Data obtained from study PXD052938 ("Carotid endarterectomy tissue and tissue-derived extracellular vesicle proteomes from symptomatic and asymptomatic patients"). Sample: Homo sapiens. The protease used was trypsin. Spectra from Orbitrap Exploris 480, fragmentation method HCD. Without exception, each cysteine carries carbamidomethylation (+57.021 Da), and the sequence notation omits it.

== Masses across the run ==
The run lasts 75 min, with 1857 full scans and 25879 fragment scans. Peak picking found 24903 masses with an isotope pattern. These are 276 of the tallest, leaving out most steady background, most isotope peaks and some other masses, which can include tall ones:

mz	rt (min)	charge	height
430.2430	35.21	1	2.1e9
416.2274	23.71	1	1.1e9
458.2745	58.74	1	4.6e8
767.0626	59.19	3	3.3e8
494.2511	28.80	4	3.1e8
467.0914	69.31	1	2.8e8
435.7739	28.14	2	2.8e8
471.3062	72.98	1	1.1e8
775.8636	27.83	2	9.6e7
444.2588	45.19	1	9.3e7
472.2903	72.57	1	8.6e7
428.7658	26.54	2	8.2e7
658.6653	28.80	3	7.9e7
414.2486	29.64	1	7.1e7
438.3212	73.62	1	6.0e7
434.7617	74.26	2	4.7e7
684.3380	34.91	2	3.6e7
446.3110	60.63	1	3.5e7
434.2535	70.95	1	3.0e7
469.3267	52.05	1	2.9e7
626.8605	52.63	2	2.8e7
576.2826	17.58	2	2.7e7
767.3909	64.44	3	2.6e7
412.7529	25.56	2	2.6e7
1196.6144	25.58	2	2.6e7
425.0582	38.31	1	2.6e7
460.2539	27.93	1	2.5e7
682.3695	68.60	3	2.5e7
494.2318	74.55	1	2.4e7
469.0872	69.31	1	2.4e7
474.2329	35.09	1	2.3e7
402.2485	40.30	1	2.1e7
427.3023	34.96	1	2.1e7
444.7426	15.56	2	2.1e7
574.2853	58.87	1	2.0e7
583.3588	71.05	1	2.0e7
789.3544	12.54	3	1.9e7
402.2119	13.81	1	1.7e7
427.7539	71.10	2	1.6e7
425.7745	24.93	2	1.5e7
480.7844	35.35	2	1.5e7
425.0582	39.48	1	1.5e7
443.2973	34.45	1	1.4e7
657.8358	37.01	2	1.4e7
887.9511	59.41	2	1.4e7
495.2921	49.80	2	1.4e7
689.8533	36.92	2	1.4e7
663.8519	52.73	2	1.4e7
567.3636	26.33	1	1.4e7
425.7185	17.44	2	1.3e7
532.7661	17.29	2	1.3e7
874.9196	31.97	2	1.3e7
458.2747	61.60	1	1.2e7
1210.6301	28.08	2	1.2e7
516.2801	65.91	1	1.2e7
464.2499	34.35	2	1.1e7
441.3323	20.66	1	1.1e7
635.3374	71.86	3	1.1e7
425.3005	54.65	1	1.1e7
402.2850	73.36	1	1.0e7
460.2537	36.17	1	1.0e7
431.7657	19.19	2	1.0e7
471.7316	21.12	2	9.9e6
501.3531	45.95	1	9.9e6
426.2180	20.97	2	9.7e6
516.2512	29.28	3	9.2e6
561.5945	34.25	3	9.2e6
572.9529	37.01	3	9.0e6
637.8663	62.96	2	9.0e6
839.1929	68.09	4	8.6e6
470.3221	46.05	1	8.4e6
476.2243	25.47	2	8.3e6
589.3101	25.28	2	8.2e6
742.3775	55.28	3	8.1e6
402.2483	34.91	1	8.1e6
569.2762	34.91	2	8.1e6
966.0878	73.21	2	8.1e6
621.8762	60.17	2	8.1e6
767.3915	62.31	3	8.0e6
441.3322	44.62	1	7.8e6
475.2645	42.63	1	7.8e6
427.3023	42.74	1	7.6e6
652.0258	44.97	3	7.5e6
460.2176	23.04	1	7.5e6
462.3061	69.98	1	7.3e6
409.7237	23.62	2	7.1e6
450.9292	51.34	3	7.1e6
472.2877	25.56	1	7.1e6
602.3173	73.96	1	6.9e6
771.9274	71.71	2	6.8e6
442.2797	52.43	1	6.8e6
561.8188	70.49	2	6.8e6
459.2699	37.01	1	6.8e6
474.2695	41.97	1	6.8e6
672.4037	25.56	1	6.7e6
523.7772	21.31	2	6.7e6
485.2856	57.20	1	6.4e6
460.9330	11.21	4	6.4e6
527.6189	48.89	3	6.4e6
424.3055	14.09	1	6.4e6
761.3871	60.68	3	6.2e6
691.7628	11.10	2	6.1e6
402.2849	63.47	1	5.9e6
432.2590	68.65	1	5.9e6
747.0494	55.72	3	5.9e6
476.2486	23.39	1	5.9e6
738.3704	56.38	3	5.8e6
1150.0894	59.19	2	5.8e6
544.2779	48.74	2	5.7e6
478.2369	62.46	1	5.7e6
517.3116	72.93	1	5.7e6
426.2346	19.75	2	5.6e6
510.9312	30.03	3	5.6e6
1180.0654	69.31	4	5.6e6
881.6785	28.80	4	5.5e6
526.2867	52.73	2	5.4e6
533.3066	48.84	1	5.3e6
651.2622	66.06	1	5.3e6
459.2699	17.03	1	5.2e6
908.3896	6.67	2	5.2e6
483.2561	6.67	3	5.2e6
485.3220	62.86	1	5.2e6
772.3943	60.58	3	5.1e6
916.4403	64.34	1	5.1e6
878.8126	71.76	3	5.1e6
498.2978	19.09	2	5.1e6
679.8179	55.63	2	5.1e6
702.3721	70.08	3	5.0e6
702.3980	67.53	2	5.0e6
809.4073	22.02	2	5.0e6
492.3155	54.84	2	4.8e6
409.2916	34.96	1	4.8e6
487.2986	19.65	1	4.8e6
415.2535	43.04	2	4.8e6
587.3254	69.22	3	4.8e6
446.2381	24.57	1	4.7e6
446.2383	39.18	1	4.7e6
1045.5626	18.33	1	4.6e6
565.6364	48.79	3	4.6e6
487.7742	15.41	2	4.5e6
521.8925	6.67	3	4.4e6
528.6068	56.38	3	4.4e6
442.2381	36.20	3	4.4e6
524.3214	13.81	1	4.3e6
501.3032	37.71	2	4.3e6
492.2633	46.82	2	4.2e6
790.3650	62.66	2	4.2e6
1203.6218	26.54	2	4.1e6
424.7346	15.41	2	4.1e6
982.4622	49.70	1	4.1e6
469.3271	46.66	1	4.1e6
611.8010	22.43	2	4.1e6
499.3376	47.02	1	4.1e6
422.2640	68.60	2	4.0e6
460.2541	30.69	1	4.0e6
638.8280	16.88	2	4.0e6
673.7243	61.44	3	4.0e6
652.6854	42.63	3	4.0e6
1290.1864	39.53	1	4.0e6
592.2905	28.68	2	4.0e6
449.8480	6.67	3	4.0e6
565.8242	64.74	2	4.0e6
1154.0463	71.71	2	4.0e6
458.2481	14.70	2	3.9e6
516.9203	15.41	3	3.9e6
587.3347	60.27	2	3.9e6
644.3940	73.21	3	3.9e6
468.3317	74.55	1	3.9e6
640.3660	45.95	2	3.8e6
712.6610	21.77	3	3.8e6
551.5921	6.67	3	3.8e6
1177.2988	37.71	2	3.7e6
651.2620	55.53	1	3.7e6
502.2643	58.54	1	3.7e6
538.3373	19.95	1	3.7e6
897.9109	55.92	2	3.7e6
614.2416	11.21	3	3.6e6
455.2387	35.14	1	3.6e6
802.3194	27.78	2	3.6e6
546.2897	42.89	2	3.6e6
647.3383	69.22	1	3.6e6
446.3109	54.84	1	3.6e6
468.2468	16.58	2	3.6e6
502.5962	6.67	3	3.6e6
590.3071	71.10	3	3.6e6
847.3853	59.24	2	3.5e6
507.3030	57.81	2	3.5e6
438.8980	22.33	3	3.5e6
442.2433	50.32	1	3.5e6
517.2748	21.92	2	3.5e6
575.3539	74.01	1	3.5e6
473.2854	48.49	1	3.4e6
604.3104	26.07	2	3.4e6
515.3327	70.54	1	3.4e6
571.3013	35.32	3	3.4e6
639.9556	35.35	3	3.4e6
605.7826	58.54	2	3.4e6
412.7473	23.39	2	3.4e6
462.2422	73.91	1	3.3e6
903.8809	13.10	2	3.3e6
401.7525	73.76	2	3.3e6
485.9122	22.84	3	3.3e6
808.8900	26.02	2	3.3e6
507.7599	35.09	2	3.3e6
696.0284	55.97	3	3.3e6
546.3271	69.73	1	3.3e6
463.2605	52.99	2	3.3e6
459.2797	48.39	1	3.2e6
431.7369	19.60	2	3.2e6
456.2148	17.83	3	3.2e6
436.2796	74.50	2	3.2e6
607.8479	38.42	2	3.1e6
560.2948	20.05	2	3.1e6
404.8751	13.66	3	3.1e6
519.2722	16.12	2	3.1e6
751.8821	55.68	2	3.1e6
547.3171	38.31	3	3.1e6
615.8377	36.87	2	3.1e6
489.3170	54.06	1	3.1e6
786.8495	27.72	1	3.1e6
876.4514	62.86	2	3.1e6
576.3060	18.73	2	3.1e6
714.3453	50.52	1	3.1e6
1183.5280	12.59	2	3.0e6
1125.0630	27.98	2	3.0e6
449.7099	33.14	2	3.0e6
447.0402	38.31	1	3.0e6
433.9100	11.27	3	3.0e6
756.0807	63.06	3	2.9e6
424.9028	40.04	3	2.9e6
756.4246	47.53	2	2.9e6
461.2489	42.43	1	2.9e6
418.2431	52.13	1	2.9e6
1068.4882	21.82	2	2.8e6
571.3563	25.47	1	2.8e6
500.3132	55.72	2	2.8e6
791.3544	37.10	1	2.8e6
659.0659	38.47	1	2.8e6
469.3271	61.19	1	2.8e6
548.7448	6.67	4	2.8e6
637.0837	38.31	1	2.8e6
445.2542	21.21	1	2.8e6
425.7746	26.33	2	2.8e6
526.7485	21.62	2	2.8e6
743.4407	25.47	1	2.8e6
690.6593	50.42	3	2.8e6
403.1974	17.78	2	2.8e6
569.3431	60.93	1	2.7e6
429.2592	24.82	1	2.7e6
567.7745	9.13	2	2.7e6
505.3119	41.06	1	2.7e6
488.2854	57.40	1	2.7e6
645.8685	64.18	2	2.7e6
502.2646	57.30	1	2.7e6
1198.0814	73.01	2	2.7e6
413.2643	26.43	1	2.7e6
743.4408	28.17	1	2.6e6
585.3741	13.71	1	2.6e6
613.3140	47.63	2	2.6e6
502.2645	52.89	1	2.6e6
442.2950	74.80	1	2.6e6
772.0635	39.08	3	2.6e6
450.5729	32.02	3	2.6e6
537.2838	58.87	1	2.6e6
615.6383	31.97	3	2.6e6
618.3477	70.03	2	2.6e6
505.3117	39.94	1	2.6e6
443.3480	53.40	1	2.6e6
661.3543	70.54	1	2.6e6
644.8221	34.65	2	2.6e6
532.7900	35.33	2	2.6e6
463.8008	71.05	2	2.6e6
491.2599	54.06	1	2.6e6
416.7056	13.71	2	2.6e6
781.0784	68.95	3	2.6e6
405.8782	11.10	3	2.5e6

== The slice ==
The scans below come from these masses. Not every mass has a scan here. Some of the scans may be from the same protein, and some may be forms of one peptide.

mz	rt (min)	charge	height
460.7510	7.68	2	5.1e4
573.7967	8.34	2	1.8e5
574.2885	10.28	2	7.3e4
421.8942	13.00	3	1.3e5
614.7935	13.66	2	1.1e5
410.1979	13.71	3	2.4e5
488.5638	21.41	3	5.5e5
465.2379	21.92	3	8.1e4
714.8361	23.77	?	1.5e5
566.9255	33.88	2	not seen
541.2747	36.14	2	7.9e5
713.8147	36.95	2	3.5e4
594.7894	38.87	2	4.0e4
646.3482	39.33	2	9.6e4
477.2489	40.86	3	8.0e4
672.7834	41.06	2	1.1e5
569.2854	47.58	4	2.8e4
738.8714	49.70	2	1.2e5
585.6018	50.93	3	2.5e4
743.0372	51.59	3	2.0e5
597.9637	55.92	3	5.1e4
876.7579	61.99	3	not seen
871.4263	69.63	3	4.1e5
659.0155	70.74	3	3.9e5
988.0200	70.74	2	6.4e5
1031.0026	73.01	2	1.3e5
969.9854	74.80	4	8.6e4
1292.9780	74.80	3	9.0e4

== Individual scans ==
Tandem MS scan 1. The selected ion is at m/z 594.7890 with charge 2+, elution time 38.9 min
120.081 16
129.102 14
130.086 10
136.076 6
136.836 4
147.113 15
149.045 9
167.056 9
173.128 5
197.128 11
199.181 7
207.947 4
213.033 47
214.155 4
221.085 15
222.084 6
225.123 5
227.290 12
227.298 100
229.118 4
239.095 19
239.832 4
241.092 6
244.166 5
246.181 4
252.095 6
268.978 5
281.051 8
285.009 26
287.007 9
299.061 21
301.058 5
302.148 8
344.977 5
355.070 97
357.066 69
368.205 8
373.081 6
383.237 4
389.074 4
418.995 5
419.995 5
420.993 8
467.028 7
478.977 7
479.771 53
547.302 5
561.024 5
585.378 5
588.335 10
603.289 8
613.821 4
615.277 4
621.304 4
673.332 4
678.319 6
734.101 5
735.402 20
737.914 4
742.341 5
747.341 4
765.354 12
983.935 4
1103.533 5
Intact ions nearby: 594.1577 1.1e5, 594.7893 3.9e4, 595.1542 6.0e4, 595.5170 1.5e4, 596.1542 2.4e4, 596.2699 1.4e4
Annotation: no assignments
Assignment: no confident match

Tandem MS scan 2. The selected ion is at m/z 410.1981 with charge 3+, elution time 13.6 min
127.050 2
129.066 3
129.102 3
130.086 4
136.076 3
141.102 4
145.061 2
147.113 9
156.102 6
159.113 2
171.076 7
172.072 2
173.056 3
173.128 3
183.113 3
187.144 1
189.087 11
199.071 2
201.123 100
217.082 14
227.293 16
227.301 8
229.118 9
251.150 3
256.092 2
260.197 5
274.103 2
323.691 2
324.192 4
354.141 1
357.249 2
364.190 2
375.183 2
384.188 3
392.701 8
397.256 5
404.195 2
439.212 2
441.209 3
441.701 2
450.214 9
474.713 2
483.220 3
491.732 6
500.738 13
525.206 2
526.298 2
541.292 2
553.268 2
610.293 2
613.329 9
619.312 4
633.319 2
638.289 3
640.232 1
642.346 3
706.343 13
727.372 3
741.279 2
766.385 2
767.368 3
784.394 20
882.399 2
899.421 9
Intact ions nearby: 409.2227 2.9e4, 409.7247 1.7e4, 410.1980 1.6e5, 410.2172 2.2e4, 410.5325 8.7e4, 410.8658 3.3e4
Annotation: y1 +K 147.113, y2 +L 260.197, y3 +H 397.256, y4 +E 526.298, y5 +S 613.329, y6 +N 727.372, y6 2+ 364.190, y7 +G 784.394, y7 2+ 392.701, y8 +D 899.421, y8 2+ 450.214, y9 2+ +T 500.738, b2 +DI 229.118, y1-H2O 129.102, y1-NH3 130.086, y7-H2O 766.385, y7-NH3 767.368, y7-NH3 2+ 384.188, y8-NH3 882.399, y8-H2O 2+ 441.209, y8-NH3 2+ 441.701, y9-H2O 2+ 491.732, a2 201.123, prec-H2O 3+ 404.195, internal DG-CO 145.061, internal GN 172.072, internal DG 173.056, internal TD-CO 189.087, internal TD-H2O 199.071, internal TD 217.082, internal HL 251.150, internal TDG-H2O 256.092, internal TDG 274.103, internal SEH 354.141
Assignment: DITDGNSEHLK (0.99)

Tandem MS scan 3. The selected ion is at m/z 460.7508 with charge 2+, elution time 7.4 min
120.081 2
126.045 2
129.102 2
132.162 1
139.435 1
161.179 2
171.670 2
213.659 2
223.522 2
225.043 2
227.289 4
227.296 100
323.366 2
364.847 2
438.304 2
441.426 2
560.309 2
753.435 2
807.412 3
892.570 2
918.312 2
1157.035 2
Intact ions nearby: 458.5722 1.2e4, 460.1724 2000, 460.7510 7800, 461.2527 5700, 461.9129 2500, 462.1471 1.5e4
Annotation: no assignments
Assignment: none found

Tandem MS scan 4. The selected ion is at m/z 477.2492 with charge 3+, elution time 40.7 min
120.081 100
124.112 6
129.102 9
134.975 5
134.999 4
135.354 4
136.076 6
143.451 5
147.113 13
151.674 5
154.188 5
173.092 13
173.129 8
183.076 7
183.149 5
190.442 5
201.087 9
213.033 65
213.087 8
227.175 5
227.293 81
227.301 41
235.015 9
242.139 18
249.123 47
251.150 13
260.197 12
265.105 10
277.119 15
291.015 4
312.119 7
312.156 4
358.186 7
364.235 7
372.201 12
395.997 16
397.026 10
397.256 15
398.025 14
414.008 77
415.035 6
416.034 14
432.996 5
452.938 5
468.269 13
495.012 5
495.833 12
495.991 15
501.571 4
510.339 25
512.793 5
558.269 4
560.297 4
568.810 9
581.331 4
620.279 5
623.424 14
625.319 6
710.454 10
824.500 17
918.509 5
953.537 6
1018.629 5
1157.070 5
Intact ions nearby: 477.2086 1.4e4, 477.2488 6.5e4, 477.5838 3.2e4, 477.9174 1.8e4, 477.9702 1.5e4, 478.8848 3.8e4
Annotation: y1 +K 147.113, y2 +L 260.197, y3 +H 397.256, y4 +L 510.339, y5 +L 623.424, y6 +S 710.454, y7 +N 824.500, y8 +E 953.537, y9 2+ +A 512.793, b2 +FE 277.119, y1-H2O 129.102, y8-H2O 2+ 468.269, a2 249.123, internal LLH 364.235, Imm-F 120.081
Assignment: FEEAENSLLHLK (0.99)

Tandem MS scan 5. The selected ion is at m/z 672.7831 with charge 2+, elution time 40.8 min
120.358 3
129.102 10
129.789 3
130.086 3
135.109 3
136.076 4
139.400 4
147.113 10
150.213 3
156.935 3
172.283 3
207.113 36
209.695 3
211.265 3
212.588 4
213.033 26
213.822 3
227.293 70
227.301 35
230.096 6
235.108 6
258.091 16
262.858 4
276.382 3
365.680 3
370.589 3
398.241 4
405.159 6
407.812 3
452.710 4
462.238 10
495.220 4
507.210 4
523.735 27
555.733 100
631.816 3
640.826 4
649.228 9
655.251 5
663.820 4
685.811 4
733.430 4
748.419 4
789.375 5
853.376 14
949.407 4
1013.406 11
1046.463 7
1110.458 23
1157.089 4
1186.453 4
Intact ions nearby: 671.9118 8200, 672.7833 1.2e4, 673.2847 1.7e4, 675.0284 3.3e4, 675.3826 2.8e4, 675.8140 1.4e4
Annotation: y1 +K 147.113, y4 +PAM(ox) 462.238, y7 +FDE 853.376, y8 +C 1013.406, y8 2+ 507.210, y9 +P 1110.458, y9 2+ 555.733, b2 +SF 235.108, y1-H2O 129.102, y1-NH3 130.086, y4-CH4SO 398.241, y7-CH4SO 789.375, y8-CH4SO 949.407, y9-CH4SO 1046.463, y9-CH4SO 2+ 523.735, a2 207.113, internal FPC 405.159, internal PCFDE 649.228
Assignment: SFPCFDEPAM(ox)K (0.99)

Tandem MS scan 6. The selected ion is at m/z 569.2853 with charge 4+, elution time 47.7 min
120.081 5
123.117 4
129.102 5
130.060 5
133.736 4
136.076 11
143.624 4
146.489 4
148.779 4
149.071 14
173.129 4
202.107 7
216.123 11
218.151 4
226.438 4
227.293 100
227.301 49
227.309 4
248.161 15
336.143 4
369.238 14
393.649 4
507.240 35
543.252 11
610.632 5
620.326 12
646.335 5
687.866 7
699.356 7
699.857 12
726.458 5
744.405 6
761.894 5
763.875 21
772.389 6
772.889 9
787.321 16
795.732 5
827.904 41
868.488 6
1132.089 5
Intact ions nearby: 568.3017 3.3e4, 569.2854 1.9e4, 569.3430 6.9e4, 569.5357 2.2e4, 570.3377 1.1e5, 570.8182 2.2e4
Annotation: y2 +TK 248.161, y5 +GSD 507.240, y6 +L 620.326, y12 2+ 687.866, y13 2+ +L 744.405, b4 543.252, b6 +ED 787.321, b11 2+ 699.356, b12 2+ +E 763.875, b13 2+ +Q 827.904, y1-H2O 129.102, b11 2+ iso1 699.857
Assignment: RQEEEDLLRVEEQLGSDTK (0.90)

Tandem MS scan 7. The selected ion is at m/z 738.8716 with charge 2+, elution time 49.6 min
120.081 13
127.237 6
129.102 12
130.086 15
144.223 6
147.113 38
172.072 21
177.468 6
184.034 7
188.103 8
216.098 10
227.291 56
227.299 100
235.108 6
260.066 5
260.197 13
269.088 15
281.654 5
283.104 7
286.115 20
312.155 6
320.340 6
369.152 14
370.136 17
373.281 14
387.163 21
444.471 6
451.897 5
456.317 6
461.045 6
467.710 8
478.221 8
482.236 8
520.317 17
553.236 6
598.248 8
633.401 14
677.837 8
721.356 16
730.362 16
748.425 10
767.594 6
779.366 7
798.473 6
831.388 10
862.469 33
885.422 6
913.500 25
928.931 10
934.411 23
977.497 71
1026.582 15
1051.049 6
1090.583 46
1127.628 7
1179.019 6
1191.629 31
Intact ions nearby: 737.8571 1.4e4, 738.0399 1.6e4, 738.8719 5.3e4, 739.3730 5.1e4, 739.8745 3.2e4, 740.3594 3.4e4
Annotation: y1 +K 147.113, y2 +I 260.197, y3 +L 373.281, y4 +M(ox) 520.317, y5 +I 633.401, y6 +D 748.425, y7 +N 862.469, y8 +D 977.497, y9 +L 1090.583, y10 +T 1191.629, b2 +NG 172.072, b3 +N 286.115, b4 +T 387.163, y1-H2O 129.102, y1-NH3 130.086, y4-CH4SO 456.317, y7-CH4SO 798.473, y8-CH4SO 913.500, y9-CH4SO 1026.582, y10-CH4SO 1127.628, b3-NH3 269.088, b4-H2O 369.152, b4-NH3 370.136, b5-H2O 482.236, b6-NH3 598.248, prec-NH3 2+ 730.362, internal NT-CO 188.103, internal NT 216.098
Assignment: NGNTLDNDIM(ox)LIK (0.99)

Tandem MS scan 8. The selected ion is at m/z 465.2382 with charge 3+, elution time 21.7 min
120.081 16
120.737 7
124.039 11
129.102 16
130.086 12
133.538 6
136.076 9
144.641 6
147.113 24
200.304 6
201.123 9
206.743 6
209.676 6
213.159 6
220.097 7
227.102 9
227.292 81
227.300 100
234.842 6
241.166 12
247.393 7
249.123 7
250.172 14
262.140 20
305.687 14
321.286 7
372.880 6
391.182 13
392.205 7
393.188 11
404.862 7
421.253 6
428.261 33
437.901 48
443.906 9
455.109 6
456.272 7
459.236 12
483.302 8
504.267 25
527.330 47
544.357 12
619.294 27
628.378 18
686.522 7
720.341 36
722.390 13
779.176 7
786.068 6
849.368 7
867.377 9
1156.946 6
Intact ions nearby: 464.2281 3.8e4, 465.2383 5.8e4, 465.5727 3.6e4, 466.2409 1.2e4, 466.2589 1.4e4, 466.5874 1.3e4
Annotation: y1 +K 147.113, y2 +D 262.140, y3 +E 391.182, y4 +L 504.267, y5 +D 619.294, y6 +T 720.341, y7 +M(ox) 867.377, b4 428.261, b5 +V 527.330, y1-H2O 129.102, y1-NH3 130.086, y7-H2O 849.368, prec-CH4SO 3+ 443.906, prec-H2O 3+ 459.236
Assignment: GRLTVM(ox)TDLEDK (0.99)

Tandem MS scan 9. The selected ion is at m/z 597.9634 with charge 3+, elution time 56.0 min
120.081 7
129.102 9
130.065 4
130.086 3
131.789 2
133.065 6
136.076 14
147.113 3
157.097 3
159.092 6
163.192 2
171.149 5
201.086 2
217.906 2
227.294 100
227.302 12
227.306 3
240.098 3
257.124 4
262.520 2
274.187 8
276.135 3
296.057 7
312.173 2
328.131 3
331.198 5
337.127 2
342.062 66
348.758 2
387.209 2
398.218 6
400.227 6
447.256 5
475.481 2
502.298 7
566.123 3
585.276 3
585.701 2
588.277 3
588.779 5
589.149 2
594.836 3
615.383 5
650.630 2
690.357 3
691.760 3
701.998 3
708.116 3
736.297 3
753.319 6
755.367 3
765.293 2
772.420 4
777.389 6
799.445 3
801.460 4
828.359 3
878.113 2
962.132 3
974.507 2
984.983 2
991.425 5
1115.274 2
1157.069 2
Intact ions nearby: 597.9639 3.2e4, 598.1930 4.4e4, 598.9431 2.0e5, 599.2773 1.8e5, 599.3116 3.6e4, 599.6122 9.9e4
Annotation: y2 +VR 274.187, y4 +ID 502.298, y5 +L 615.383, y6 +W 801.460, b5 585.276, b7 +QD 828.359, b8 +Y 991.425, Imm-Y 136.076, Imm-W 159.092
Assignment: DGRQQQDYWLIDVR (0.90)

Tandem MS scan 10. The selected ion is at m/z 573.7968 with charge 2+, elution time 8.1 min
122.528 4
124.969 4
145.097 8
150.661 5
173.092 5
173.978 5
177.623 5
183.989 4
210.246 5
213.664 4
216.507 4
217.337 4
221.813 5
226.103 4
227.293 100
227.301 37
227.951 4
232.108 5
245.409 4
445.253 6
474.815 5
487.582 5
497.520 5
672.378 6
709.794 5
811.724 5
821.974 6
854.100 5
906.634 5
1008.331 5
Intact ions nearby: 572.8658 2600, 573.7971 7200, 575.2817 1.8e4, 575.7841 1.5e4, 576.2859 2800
Annotation: y4 445.253, y6 +NI 672.378, b2 +TA 173.092, a2 145.097
Assignment: TASTNNIAQAR (0.90)

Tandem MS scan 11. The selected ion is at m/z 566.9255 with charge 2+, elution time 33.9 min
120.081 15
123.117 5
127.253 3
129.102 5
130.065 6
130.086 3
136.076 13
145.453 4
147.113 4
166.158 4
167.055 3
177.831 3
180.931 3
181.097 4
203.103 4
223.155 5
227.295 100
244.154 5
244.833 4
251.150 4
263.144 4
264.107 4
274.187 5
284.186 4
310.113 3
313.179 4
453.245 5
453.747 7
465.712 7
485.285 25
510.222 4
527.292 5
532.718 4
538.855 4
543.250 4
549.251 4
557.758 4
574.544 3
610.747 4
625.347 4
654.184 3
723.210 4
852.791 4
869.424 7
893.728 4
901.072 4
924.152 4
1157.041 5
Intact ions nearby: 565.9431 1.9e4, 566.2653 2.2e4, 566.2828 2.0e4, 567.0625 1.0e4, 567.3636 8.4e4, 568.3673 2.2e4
Annotation: no assignments
Assignment: no reliable match

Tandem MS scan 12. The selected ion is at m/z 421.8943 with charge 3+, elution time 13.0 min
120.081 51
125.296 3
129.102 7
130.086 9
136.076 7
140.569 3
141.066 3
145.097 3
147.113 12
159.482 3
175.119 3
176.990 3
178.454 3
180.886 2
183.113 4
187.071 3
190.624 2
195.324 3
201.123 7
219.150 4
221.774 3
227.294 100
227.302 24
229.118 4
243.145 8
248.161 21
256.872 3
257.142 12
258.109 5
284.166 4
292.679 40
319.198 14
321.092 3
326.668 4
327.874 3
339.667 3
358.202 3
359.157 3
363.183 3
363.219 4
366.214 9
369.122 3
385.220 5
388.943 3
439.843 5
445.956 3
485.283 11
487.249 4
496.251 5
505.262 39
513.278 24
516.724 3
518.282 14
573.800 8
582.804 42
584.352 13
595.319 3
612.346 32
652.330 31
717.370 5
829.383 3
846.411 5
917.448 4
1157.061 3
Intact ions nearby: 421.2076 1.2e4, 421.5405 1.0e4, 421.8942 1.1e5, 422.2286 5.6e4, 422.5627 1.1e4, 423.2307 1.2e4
Annotation: y1 +K 147.113, y2 +T 248.161, y3 +A 319.198, y5 +GE 505.262, y6 +F 652.330, y6 2+ 326.668, y9 2+ +RQV 518.282, y10 2+ +E 582.804, b2 +VE 229.118, b3 +R 385.220, b4 +Q 513.278, b4 2+ 257.142, b5 +V 612.346, y1-H2O 129.102, y1-NH3 130.086, y5-H2O 487.249, y10-H2O 2+ 573.800, b4-NH3 496.251, b5-NH3 595.319, a2 201.123, a4 485.283, a5 584.352, internal GE 187.071, internal GEA 258.109, internal GEAT 359.157, Imm-F 120.081
Assignment: VERQVFGEATK (0.99)

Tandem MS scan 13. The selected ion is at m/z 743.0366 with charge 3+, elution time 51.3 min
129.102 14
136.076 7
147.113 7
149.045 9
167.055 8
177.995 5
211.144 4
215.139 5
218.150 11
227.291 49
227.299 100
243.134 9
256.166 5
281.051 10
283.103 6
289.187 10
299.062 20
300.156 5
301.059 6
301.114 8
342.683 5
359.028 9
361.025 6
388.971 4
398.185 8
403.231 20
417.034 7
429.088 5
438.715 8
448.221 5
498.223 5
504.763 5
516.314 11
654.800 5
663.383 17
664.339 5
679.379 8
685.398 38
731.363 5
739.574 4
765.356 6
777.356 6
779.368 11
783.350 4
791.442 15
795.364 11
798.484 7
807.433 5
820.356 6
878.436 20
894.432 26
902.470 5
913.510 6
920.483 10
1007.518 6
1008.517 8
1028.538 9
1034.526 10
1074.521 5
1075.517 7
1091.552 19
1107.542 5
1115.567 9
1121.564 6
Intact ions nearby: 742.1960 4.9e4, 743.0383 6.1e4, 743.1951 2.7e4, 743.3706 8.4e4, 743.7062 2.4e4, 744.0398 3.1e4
Annotation: y1 +K 147.113, y2 +A 218.150, y3 +A 289.187, y4 +N 403.231, y5 +I 516.314, y6 +F 663.383, y7 +Q 791.442, y8 +E 920.483, y9 +N 1034.526, y10 +G 1091.552, b3 +LGE 300.156, b7 795.364, b7 2+ 398.185, b8 +V 894.432, b9 +L 1007.518, y1-H2O 129.102, y8-H2O 902.470, y10-NH3 1074.521, b7-H2O 777.356, b8-H2O 2+ 438.715, internal EGN-H2O 283.103, internal EGN 301.114
Assignment: LGEH(ox)NIDVLEGNEQFINAAK (0.55)

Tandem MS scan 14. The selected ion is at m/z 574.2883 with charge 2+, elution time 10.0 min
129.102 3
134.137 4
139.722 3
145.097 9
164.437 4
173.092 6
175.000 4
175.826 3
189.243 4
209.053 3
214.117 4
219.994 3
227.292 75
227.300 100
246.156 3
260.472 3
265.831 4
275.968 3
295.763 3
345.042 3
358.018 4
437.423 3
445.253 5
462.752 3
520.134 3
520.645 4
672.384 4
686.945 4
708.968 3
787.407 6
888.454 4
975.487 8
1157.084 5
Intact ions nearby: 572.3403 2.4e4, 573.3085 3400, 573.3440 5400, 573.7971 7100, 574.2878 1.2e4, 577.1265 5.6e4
Compared with scan 10, this peptide measures about 0.98 Da heavier. Recurring here: scan 10's b2, y4 and y6.
Annotation: y2 +AR 246.156, y4 +AQ 445.253, y6 +NI 672.384, y7 +N(deam) 787.407, y8 +T 888.454, y9 +S 975.487, b2 +TA 173.092, a2 145.097
Assignment: TASTN(deam)NIAQAR (0.95)

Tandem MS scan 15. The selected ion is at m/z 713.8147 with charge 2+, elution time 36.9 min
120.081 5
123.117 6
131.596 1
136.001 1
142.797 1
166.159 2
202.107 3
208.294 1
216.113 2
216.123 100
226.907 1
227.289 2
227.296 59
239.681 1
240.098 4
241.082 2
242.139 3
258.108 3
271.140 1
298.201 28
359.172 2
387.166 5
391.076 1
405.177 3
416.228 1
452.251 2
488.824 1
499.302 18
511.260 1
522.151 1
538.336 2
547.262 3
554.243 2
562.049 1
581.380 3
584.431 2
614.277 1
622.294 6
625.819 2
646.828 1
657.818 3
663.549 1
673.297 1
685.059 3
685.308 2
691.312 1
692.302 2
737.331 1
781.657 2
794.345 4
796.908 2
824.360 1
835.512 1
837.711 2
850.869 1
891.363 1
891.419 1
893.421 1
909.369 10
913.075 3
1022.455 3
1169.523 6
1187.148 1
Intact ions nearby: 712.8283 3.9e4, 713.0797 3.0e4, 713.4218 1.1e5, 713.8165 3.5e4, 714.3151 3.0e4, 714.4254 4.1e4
Annotation: y5 622.294, y7 +GD 794.345, y8 +D 909.369, y9 +L 1022.455, y10 +F 1169.523, b2 +EQ 258.108, b3 +F 405.177, y4-H2O 547.262, y8-H2O 891.363, b2-H2O 240.098, b2-NH3 241.082, b3-H2O 387.166, Imm-F 120.081
Assignment: EQFLDGDGW(ox)TSR (0.70)

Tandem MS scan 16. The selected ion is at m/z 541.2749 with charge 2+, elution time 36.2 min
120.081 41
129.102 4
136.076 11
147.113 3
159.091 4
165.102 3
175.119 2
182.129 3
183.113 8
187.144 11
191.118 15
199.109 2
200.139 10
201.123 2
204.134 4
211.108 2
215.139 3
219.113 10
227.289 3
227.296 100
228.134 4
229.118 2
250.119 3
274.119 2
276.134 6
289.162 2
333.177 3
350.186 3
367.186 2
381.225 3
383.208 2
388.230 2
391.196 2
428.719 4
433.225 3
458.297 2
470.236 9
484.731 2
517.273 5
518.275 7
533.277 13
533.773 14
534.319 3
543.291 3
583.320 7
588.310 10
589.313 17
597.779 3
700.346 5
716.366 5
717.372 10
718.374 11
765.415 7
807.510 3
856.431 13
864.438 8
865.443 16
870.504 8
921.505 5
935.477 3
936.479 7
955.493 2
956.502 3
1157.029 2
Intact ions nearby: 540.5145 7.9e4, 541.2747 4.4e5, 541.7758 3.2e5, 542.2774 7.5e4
Annotation: y1 +R 175.119, y2 +N 289.162, y3 +V 388.230, y4 +E 517.273, y5 +A 588.310, y6 +Q 716.366, b2 +FA 219.113, a2 191.118, Imm-F 120.081
Assignment: FAFQAEVNR (0.99)

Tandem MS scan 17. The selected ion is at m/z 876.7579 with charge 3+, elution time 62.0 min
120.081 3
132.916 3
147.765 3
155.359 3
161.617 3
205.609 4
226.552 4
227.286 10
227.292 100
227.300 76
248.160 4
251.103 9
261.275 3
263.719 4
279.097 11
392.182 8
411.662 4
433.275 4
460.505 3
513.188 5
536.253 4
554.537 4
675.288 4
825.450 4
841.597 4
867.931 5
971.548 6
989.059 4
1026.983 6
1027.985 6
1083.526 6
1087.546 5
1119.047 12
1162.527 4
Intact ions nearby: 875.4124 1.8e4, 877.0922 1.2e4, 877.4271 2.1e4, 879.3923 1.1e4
Annotation: y2 +TK 248.160, y18 2+ 1026.983, y19 2+ +L 1083.526, y20 2+ +A 1119.047, b2 +DY 279.097, b3 +I 392.182, a2 251.103
Assignment: DYIALNEDLRSWTAADM(diox)AAQITK (0.20); else DYIALNEDLRSW(diox)TAADMAAQITK (0.15)

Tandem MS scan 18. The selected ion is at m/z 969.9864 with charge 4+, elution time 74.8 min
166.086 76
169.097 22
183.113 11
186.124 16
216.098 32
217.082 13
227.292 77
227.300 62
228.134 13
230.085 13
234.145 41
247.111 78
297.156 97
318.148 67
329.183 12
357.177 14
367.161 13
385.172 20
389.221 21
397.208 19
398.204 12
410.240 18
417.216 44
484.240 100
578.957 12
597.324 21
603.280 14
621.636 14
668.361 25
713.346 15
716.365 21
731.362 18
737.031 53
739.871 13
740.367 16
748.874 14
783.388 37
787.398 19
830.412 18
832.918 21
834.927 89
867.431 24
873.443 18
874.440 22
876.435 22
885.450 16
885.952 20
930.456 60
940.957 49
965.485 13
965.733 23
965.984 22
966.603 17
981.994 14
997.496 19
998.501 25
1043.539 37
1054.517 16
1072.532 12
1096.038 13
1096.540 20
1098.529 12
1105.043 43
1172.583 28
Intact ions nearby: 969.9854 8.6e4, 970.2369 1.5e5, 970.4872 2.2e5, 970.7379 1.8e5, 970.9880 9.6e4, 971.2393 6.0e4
Annotation: y2 +SK 234.145, y3 +Y 397.208, y4 +S 484.240, y5 +I 597.324, y6 +A 668.361, y7 +D 783.388, y8 +F 930.456, y9 +L 1043.539, y10 +E 1172.583, y15 2+ 834.927, y16 2+ +T 885.450, b2 +VM(ox) 247.111, b3 +A 318.148, b4 +V 417.216, b6 +DA 603.280, b7 +L 716.365, b8 +A 787.398, b9 +S 874.440, b11 +SH 1098.529, b15 2+ 748.874, b17 2+ +PA 832.918, b18 2+ +S 876.435, b19 2+ +E 940.957, b20 2+ +I 997.496, b21 2+ +N 1054.517, b22 2+ +T 1105.043, b2-CH4SO 183.113, b15-H2O 2+ 739.871, b18-H2O 2+ 867.431, b22-H2O 2+ 1096.038, b22-NH3 2+ 1096.540, a4 389.221, prec-H2O 4+ 965.485, prec-NH3 4+ 965.733, internal PA 169.097, internal NT 216.098, internal SE 217.082, internal IN 228.134, internal PAQ 297.156, internal INT 329.183, internal EIN 357.177, internal PASE 385.172, internal TPAQ 398.204, internal PAQI 410.240, b15-H2O 2+ iso1 740.367, y16 2+ iso1 885.952, prec-NH3 4+ iso1 965.984
Assignment: VM(ox)AVDALASSHPLSTPASEINTPAQISELFDAISYSK (0.99)

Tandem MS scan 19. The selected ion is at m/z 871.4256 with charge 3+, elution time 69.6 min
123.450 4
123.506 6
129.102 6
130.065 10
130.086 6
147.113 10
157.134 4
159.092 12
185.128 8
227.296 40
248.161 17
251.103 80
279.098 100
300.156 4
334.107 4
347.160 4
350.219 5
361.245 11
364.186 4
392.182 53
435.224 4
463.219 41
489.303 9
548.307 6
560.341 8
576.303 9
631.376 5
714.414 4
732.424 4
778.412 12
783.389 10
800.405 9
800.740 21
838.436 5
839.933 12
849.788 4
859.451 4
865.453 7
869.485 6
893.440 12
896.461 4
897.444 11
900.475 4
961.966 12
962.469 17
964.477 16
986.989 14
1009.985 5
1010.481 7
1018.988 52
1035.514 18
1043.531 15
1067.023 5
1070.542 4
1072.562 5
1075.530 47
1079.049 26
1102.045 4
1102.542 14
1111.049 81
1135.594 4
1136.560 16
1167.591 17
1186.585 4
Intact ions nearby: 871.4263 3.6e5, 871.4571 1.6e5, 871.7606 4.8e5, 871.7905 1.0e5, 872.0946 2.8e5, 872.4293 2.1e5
Annotation: y1 +K 147.113, y2 +T 248.161, y3 +I 361.245, y4 +Q 489.303, y5 +A 560.341, y6 +A 631.376, y7 +M(ox) 778.412, y8 +D 893.440, y9 +A 964.477, y10 +A 1035.514, y11 +T 1136.560, y14 2+ +RSW 783.389, y15 2+ +L 839.933, y16 2+ +D 897.444, y17 2+ +E 961.966, y18 2+ +N 1018.988, y19 2+ +L 1075.530, y20 2+ +A 1111.049, y21 2+ +I 1167.591, b2 +DY 279.098, b3 +I 392.182, b4 +A 463.219, b5 +L 576.303, y1-H2O 129.102, y1-NH3 130.086, y7-CH4SO 714.414, y9-CH4SO 900.475, y11-CH4SO 1072.562, y18-CH4SO 2+ 986.989, y18-H2O 2+ 1009.985, y18-NH3 2+ 1010.481, y19-CH4SO 2+ 1043.531, y19-NH3 2+ 1067.023, y20-CH4SO 2+ 1079.049, y20-H2O 2+ 1102.045, y20-NH3 2+ 1102.542, y21-CH4SO 2+ 1135.594, a2 251.103, a3 364.186, a4 435.224, internal IA-CO 157.134, internal IA 185.128, internal ADM(ox) 334.107, Imm-W 159.092, y17 2+ iso1 962.469
Assignment: DYIALNEDLRSWTAADM(ox)AAQITK (0.99)
Likely interfering peptide: VIHDNFGIVEGLM(ox)TTVHAITATQK/3 at m/z 871.12, with b3 350.219, y5 548.307, y7 732.424, y8 869.485, b8 896.461

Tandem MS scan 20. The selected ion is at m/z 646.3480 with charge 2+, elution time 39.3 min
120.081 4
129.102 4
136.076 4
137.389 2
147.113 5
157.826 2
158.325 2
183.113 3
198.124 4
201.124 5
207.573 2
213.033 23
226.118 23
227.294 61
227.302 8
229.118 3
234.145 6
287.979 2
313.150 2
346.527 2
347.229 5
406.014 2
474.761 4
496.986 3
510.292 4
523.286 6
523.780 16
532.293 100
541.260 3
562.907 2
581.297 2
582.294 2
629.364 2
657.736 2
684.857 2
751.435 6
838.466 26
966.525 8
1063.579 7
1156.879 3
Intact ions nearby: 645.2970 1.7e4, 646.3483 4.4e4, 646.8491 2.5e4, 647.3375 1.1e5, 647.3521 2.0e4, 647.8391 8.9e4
Annotation: y1 +K 147.113, y2 +S 234.145, y3 +I 347.229, y4 +Y 510.292, y7 +GAL 751.435, y8 +S 838.466, y9 +Q 966.525, y10 +P 1063.579, y10 2+ 532.293, b2 +LD 229.118, b5 +PQS 541.260, y1-H2O 129.102, y9-H2O 2+ 474.761, y10-H2O 2+ 523.286, y10-NH3 2+ 523.780, y11-NH3 2+ 581.297, a2 201.124, internal PQ-CO 198.124, internal PQ 226.118, internal PQS 313.150, Imm-Y 136.076
Assignment: LDPQSGALYISK (0.99)

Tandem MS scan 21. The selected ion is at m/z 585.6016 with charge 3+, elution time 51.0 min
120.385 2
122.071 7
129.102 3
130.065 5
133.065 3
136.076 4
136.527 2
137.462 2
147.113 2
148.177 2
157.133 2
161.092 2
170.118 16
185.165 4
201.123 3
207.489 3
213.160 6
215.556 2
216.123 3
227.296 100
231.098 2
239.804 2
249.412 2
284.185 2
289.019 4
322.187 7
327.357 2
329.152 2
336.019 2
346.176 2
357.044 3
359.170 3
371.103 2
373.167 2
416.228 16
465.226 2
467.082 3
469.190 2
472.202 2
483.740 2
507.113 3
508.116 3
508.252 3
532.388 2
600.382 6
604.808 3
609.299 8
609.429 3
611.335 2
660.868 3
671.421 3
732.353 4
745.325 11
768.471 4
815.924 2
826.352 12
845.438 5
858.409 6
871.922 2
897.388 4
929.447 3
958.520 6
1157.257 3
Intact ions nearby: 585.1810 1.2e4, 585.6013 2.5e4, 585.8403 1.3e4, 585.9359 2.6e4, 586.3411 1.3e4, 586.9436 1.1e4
Annotation: y2 +FR 322.187, y4 +AD 508.252, y5 +T 609.299, y7 +GC 826.352, y8 +A 897.388, b6 745.325, b6 2+ 373.167, b7 +L 858.409, b8 +A 929.447, b8 2+ 465.226
Assignment: DGRWTELAGCTADFR (0.99)

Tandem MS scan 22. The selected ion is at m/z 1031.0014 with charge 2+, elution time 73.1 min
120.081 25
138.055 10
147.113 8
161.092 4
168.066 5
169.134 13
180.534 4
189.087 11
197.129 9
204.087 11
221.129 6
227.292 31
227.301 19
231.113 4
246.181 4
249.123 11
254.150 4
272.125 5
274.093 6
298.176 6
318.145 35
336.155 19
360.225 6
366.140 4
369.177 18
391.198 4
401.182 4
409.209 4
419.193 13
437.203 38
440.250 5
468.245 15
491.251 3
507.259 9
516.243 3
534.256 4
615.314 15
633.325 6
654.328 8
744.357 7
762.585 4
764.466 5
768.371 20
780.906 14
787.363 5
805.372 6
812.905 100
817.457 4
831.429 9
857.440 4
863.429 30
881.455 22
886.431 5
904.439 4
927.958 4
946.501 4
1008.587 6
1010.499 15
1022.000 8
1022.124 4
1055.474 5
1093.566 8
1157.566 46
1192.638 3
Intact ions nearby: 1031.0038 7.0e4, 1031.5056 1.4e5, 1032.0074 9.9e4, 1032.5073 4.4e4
Annotation: y1 +K 147.113, y2 +V 246.181, y3 +N 360.225, y4 +M(ox) 507.259, y5 +F 654.328, y6 +N 768.371, y7 +L 881.455, y8 +E 1010.499, y9 +F 1157.566, y14 2+ 812.905, y15 2+ +T 863.429, b2 +TS 189.087, b3 +F 336.155, b4 +T 437.203, b5 +P 534.256, b6 +V 633.325, b8 +GD 805.372, b9 +V 904.439, y7-CH4SO 817.457, y8-CH4SO 946.501, y9-CH4SO 1093.566, y10-CH4SO 1192.638, y14-CH4SO 2+ 780.906, y15-CH4SO 2+ 831.429, y16-H2O 2+ 927.958, b3-H2O 318.145, b4-H2O 419.193, b5-H2O 516.243, b6-H2O 615.314, b8-H2O 787.363, b9-H2O 886.431, a2 161.092, a4 409.209, prec-H2O 2+ 1022.000, internal PV-CO 169.134, internal PV 197.129, internal FT-CO 221.129, internal FT-H2O 231.113, internal FT 249.123, internal PVG 254.150, internal VGD 272.125, internal TPV 298.176, internal PVGD 369.177, internal PVGDV 468.245, Imm-F 120.081
Assignment: TSFTPVGDVFELNFM(ox)NVK (0.99)

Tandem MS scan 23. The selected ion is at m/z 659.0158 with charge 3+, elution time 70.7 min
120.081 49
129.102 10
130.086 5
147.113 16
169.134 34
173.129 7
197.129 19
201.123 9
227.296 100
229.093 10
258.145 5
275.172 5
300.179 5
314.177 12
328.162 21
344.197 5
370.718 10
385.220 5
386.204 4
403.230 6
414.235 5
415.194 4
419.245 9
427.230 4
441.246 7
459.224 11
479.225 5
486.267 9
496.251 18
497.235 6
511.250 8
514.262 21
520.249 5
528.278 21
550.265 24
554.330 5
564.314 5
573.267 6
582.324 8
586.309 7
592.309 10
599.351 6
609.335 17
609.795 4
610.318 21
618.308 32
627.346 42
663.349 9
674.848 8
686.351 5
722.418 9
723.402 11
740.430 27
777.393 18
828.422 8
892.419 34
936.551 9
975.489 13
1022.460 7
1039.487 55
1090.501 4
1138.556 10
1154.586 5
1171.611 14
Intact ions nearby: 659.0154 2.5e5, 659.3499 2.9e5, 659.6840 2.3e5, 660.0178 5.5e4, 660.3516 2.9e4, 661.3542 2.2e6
Annotation: y1 +K 147.113, y2 +Q 275.172, y3 +Q 403.230, y4 +M(ox) 550.265, y5 +L 663.349, y6 +N 777.393, y7 +D 892.419, y8 +F 1039.487, y8 2+ 520.249, y9 +V 1138.556, y10 2+ +P 618.308, y11 2+ +L 674.848, y15 3+ 592.309, b2 +IS 201.123, b4 +VN 414.235, b5 +N 528.278, b6 +V 627.346, b7 +L 740.430, b9 +PV 936.551, y1-H2O 129.102, y1-NH3 130.086, y2-NH3 258.145, y3-H2O 385.220, y3-NH3 386.204, y4-CH4SO 486.267, y7-CH4SO 828.422, y8-CH4SO 975.489, y8-NH3 1022.460, y10-CH4SO 1171.611, y10-CH4SO 2+ 586.309, y10-NH3 2+ 609.795, b5-NH3 511.250, b6-H2O 609.335, b6-NH3 610.318, b7-H2O 722.418, b7-NH3 723.402, a2 173.129, a6 599.351, internal PV-CO 169.134, internal PV 197.129, internal NN 229.093, internal VNN 328.162, internal PVF 344.197, internal SVNN 415.194, internal VNNV 427.230, internal NNVL 441.246, internal PVFD 459.224, internal PVFDN 573.267, internal PVFDNL 686.351, Imm-F 120.081
Assignment: ISVNNVLPVFDNLM(ox)QQK (0.99)

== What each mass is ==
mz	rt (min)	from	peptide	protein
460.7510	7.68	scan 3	not assigned	-
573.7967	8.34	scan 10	TASTNNIAQAR	GNG12
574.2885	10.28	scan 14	TASTN(deam)NIAQAR	GNG12
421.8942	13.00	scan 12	VERQVFGEATK	CTSD
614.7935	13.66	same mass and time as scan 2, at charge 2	DITDGNSEHLK	LMAN2
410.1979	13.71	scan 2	DITDGNSEHLK	LMAN2
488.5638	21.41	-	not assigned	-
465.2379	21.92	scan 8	GRLTVM(ox)TDLEDK	LMAN2
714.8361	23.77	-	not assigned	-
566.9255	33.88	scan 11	not assigned	-
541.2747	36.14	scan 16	FAFQAEVNR	HSP90B1
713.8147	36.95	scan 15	EQFLDGDGW(ox)TSR (uncertain)	CALR, if the peptide is right
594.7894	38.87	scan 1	not assigned	-
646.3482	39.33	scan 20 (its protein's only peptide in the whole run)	LDPQSGALYISK	CD48 (rests on one peptide)
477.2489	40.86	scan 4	FEEAENSLLHLK	PON2
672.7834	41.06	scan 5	SFPCFDEPAM(ox)K	ANPEP
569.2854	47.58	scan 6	RQEEEDLLRVEEQLGSDTK	IKBIP
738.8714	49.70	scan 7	NGNTLDNDIM(ox)LIK	Trypsin (P00761) of Sus scrofa, a contaminant
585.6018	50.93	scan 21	DGRWTELAGCTADFR	LMAN2
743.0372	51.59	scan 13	LGEH(ox)NIDVLEGNEQFINAAK (uncertain)	Trypsin (P00761) of Sus scrofa, a contaminant, if the peptide is right
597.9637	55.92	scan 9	DGRQQQDYWLIDVR	ANPEP
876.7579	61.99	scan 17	DYIALNEDLRSWTAADM(diox)AAQITK (only a guess)	HLA-A (or a close relative), if the peptide is right
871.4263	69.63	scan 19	DYIALNEDLRSWTAADM(ox)AAQITK	HLA-A (or a close relative)
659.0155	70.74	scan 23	ISVNNVLPVFDNLM(ox)QQK	CTSD
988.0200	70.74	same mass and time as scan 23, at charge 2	ISVNNVLPVFDNLM(ox)QQK	CTSD
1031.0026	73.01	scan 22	TSFTPVGDVFELNFM(ox)NVK	RPN2
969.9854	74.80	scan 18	VM(ox)AVDALASSHPLSTPASEINTPAQISELFDAISYSK	ANPEP
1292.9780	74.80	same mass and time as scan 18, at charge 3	VM(ox)AVDALASSHPLSTPASEINTPAQISELFDAISYSK	ANPEP

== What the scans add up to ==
- Scans 2, 8 and 21: 3 peptides of Vesicular integral-membrane protein VIP36 (LMAN2, Q12907). These scans cover residues 45-55, 193-207 and 222-233 of its 356 residues.
- Scans 5, 9 and 18: 3 peptides of Aminopeptidase N (ANPEP, P15144). These scans cover residues 220-230, 443-479 and 593-606 of its 967 residues.
- Scans 12 and 23: 2 peptides of Cathepsin D (CTSD, P07339). These scans cover residues 174-184 and 206-222 of its 412 residues.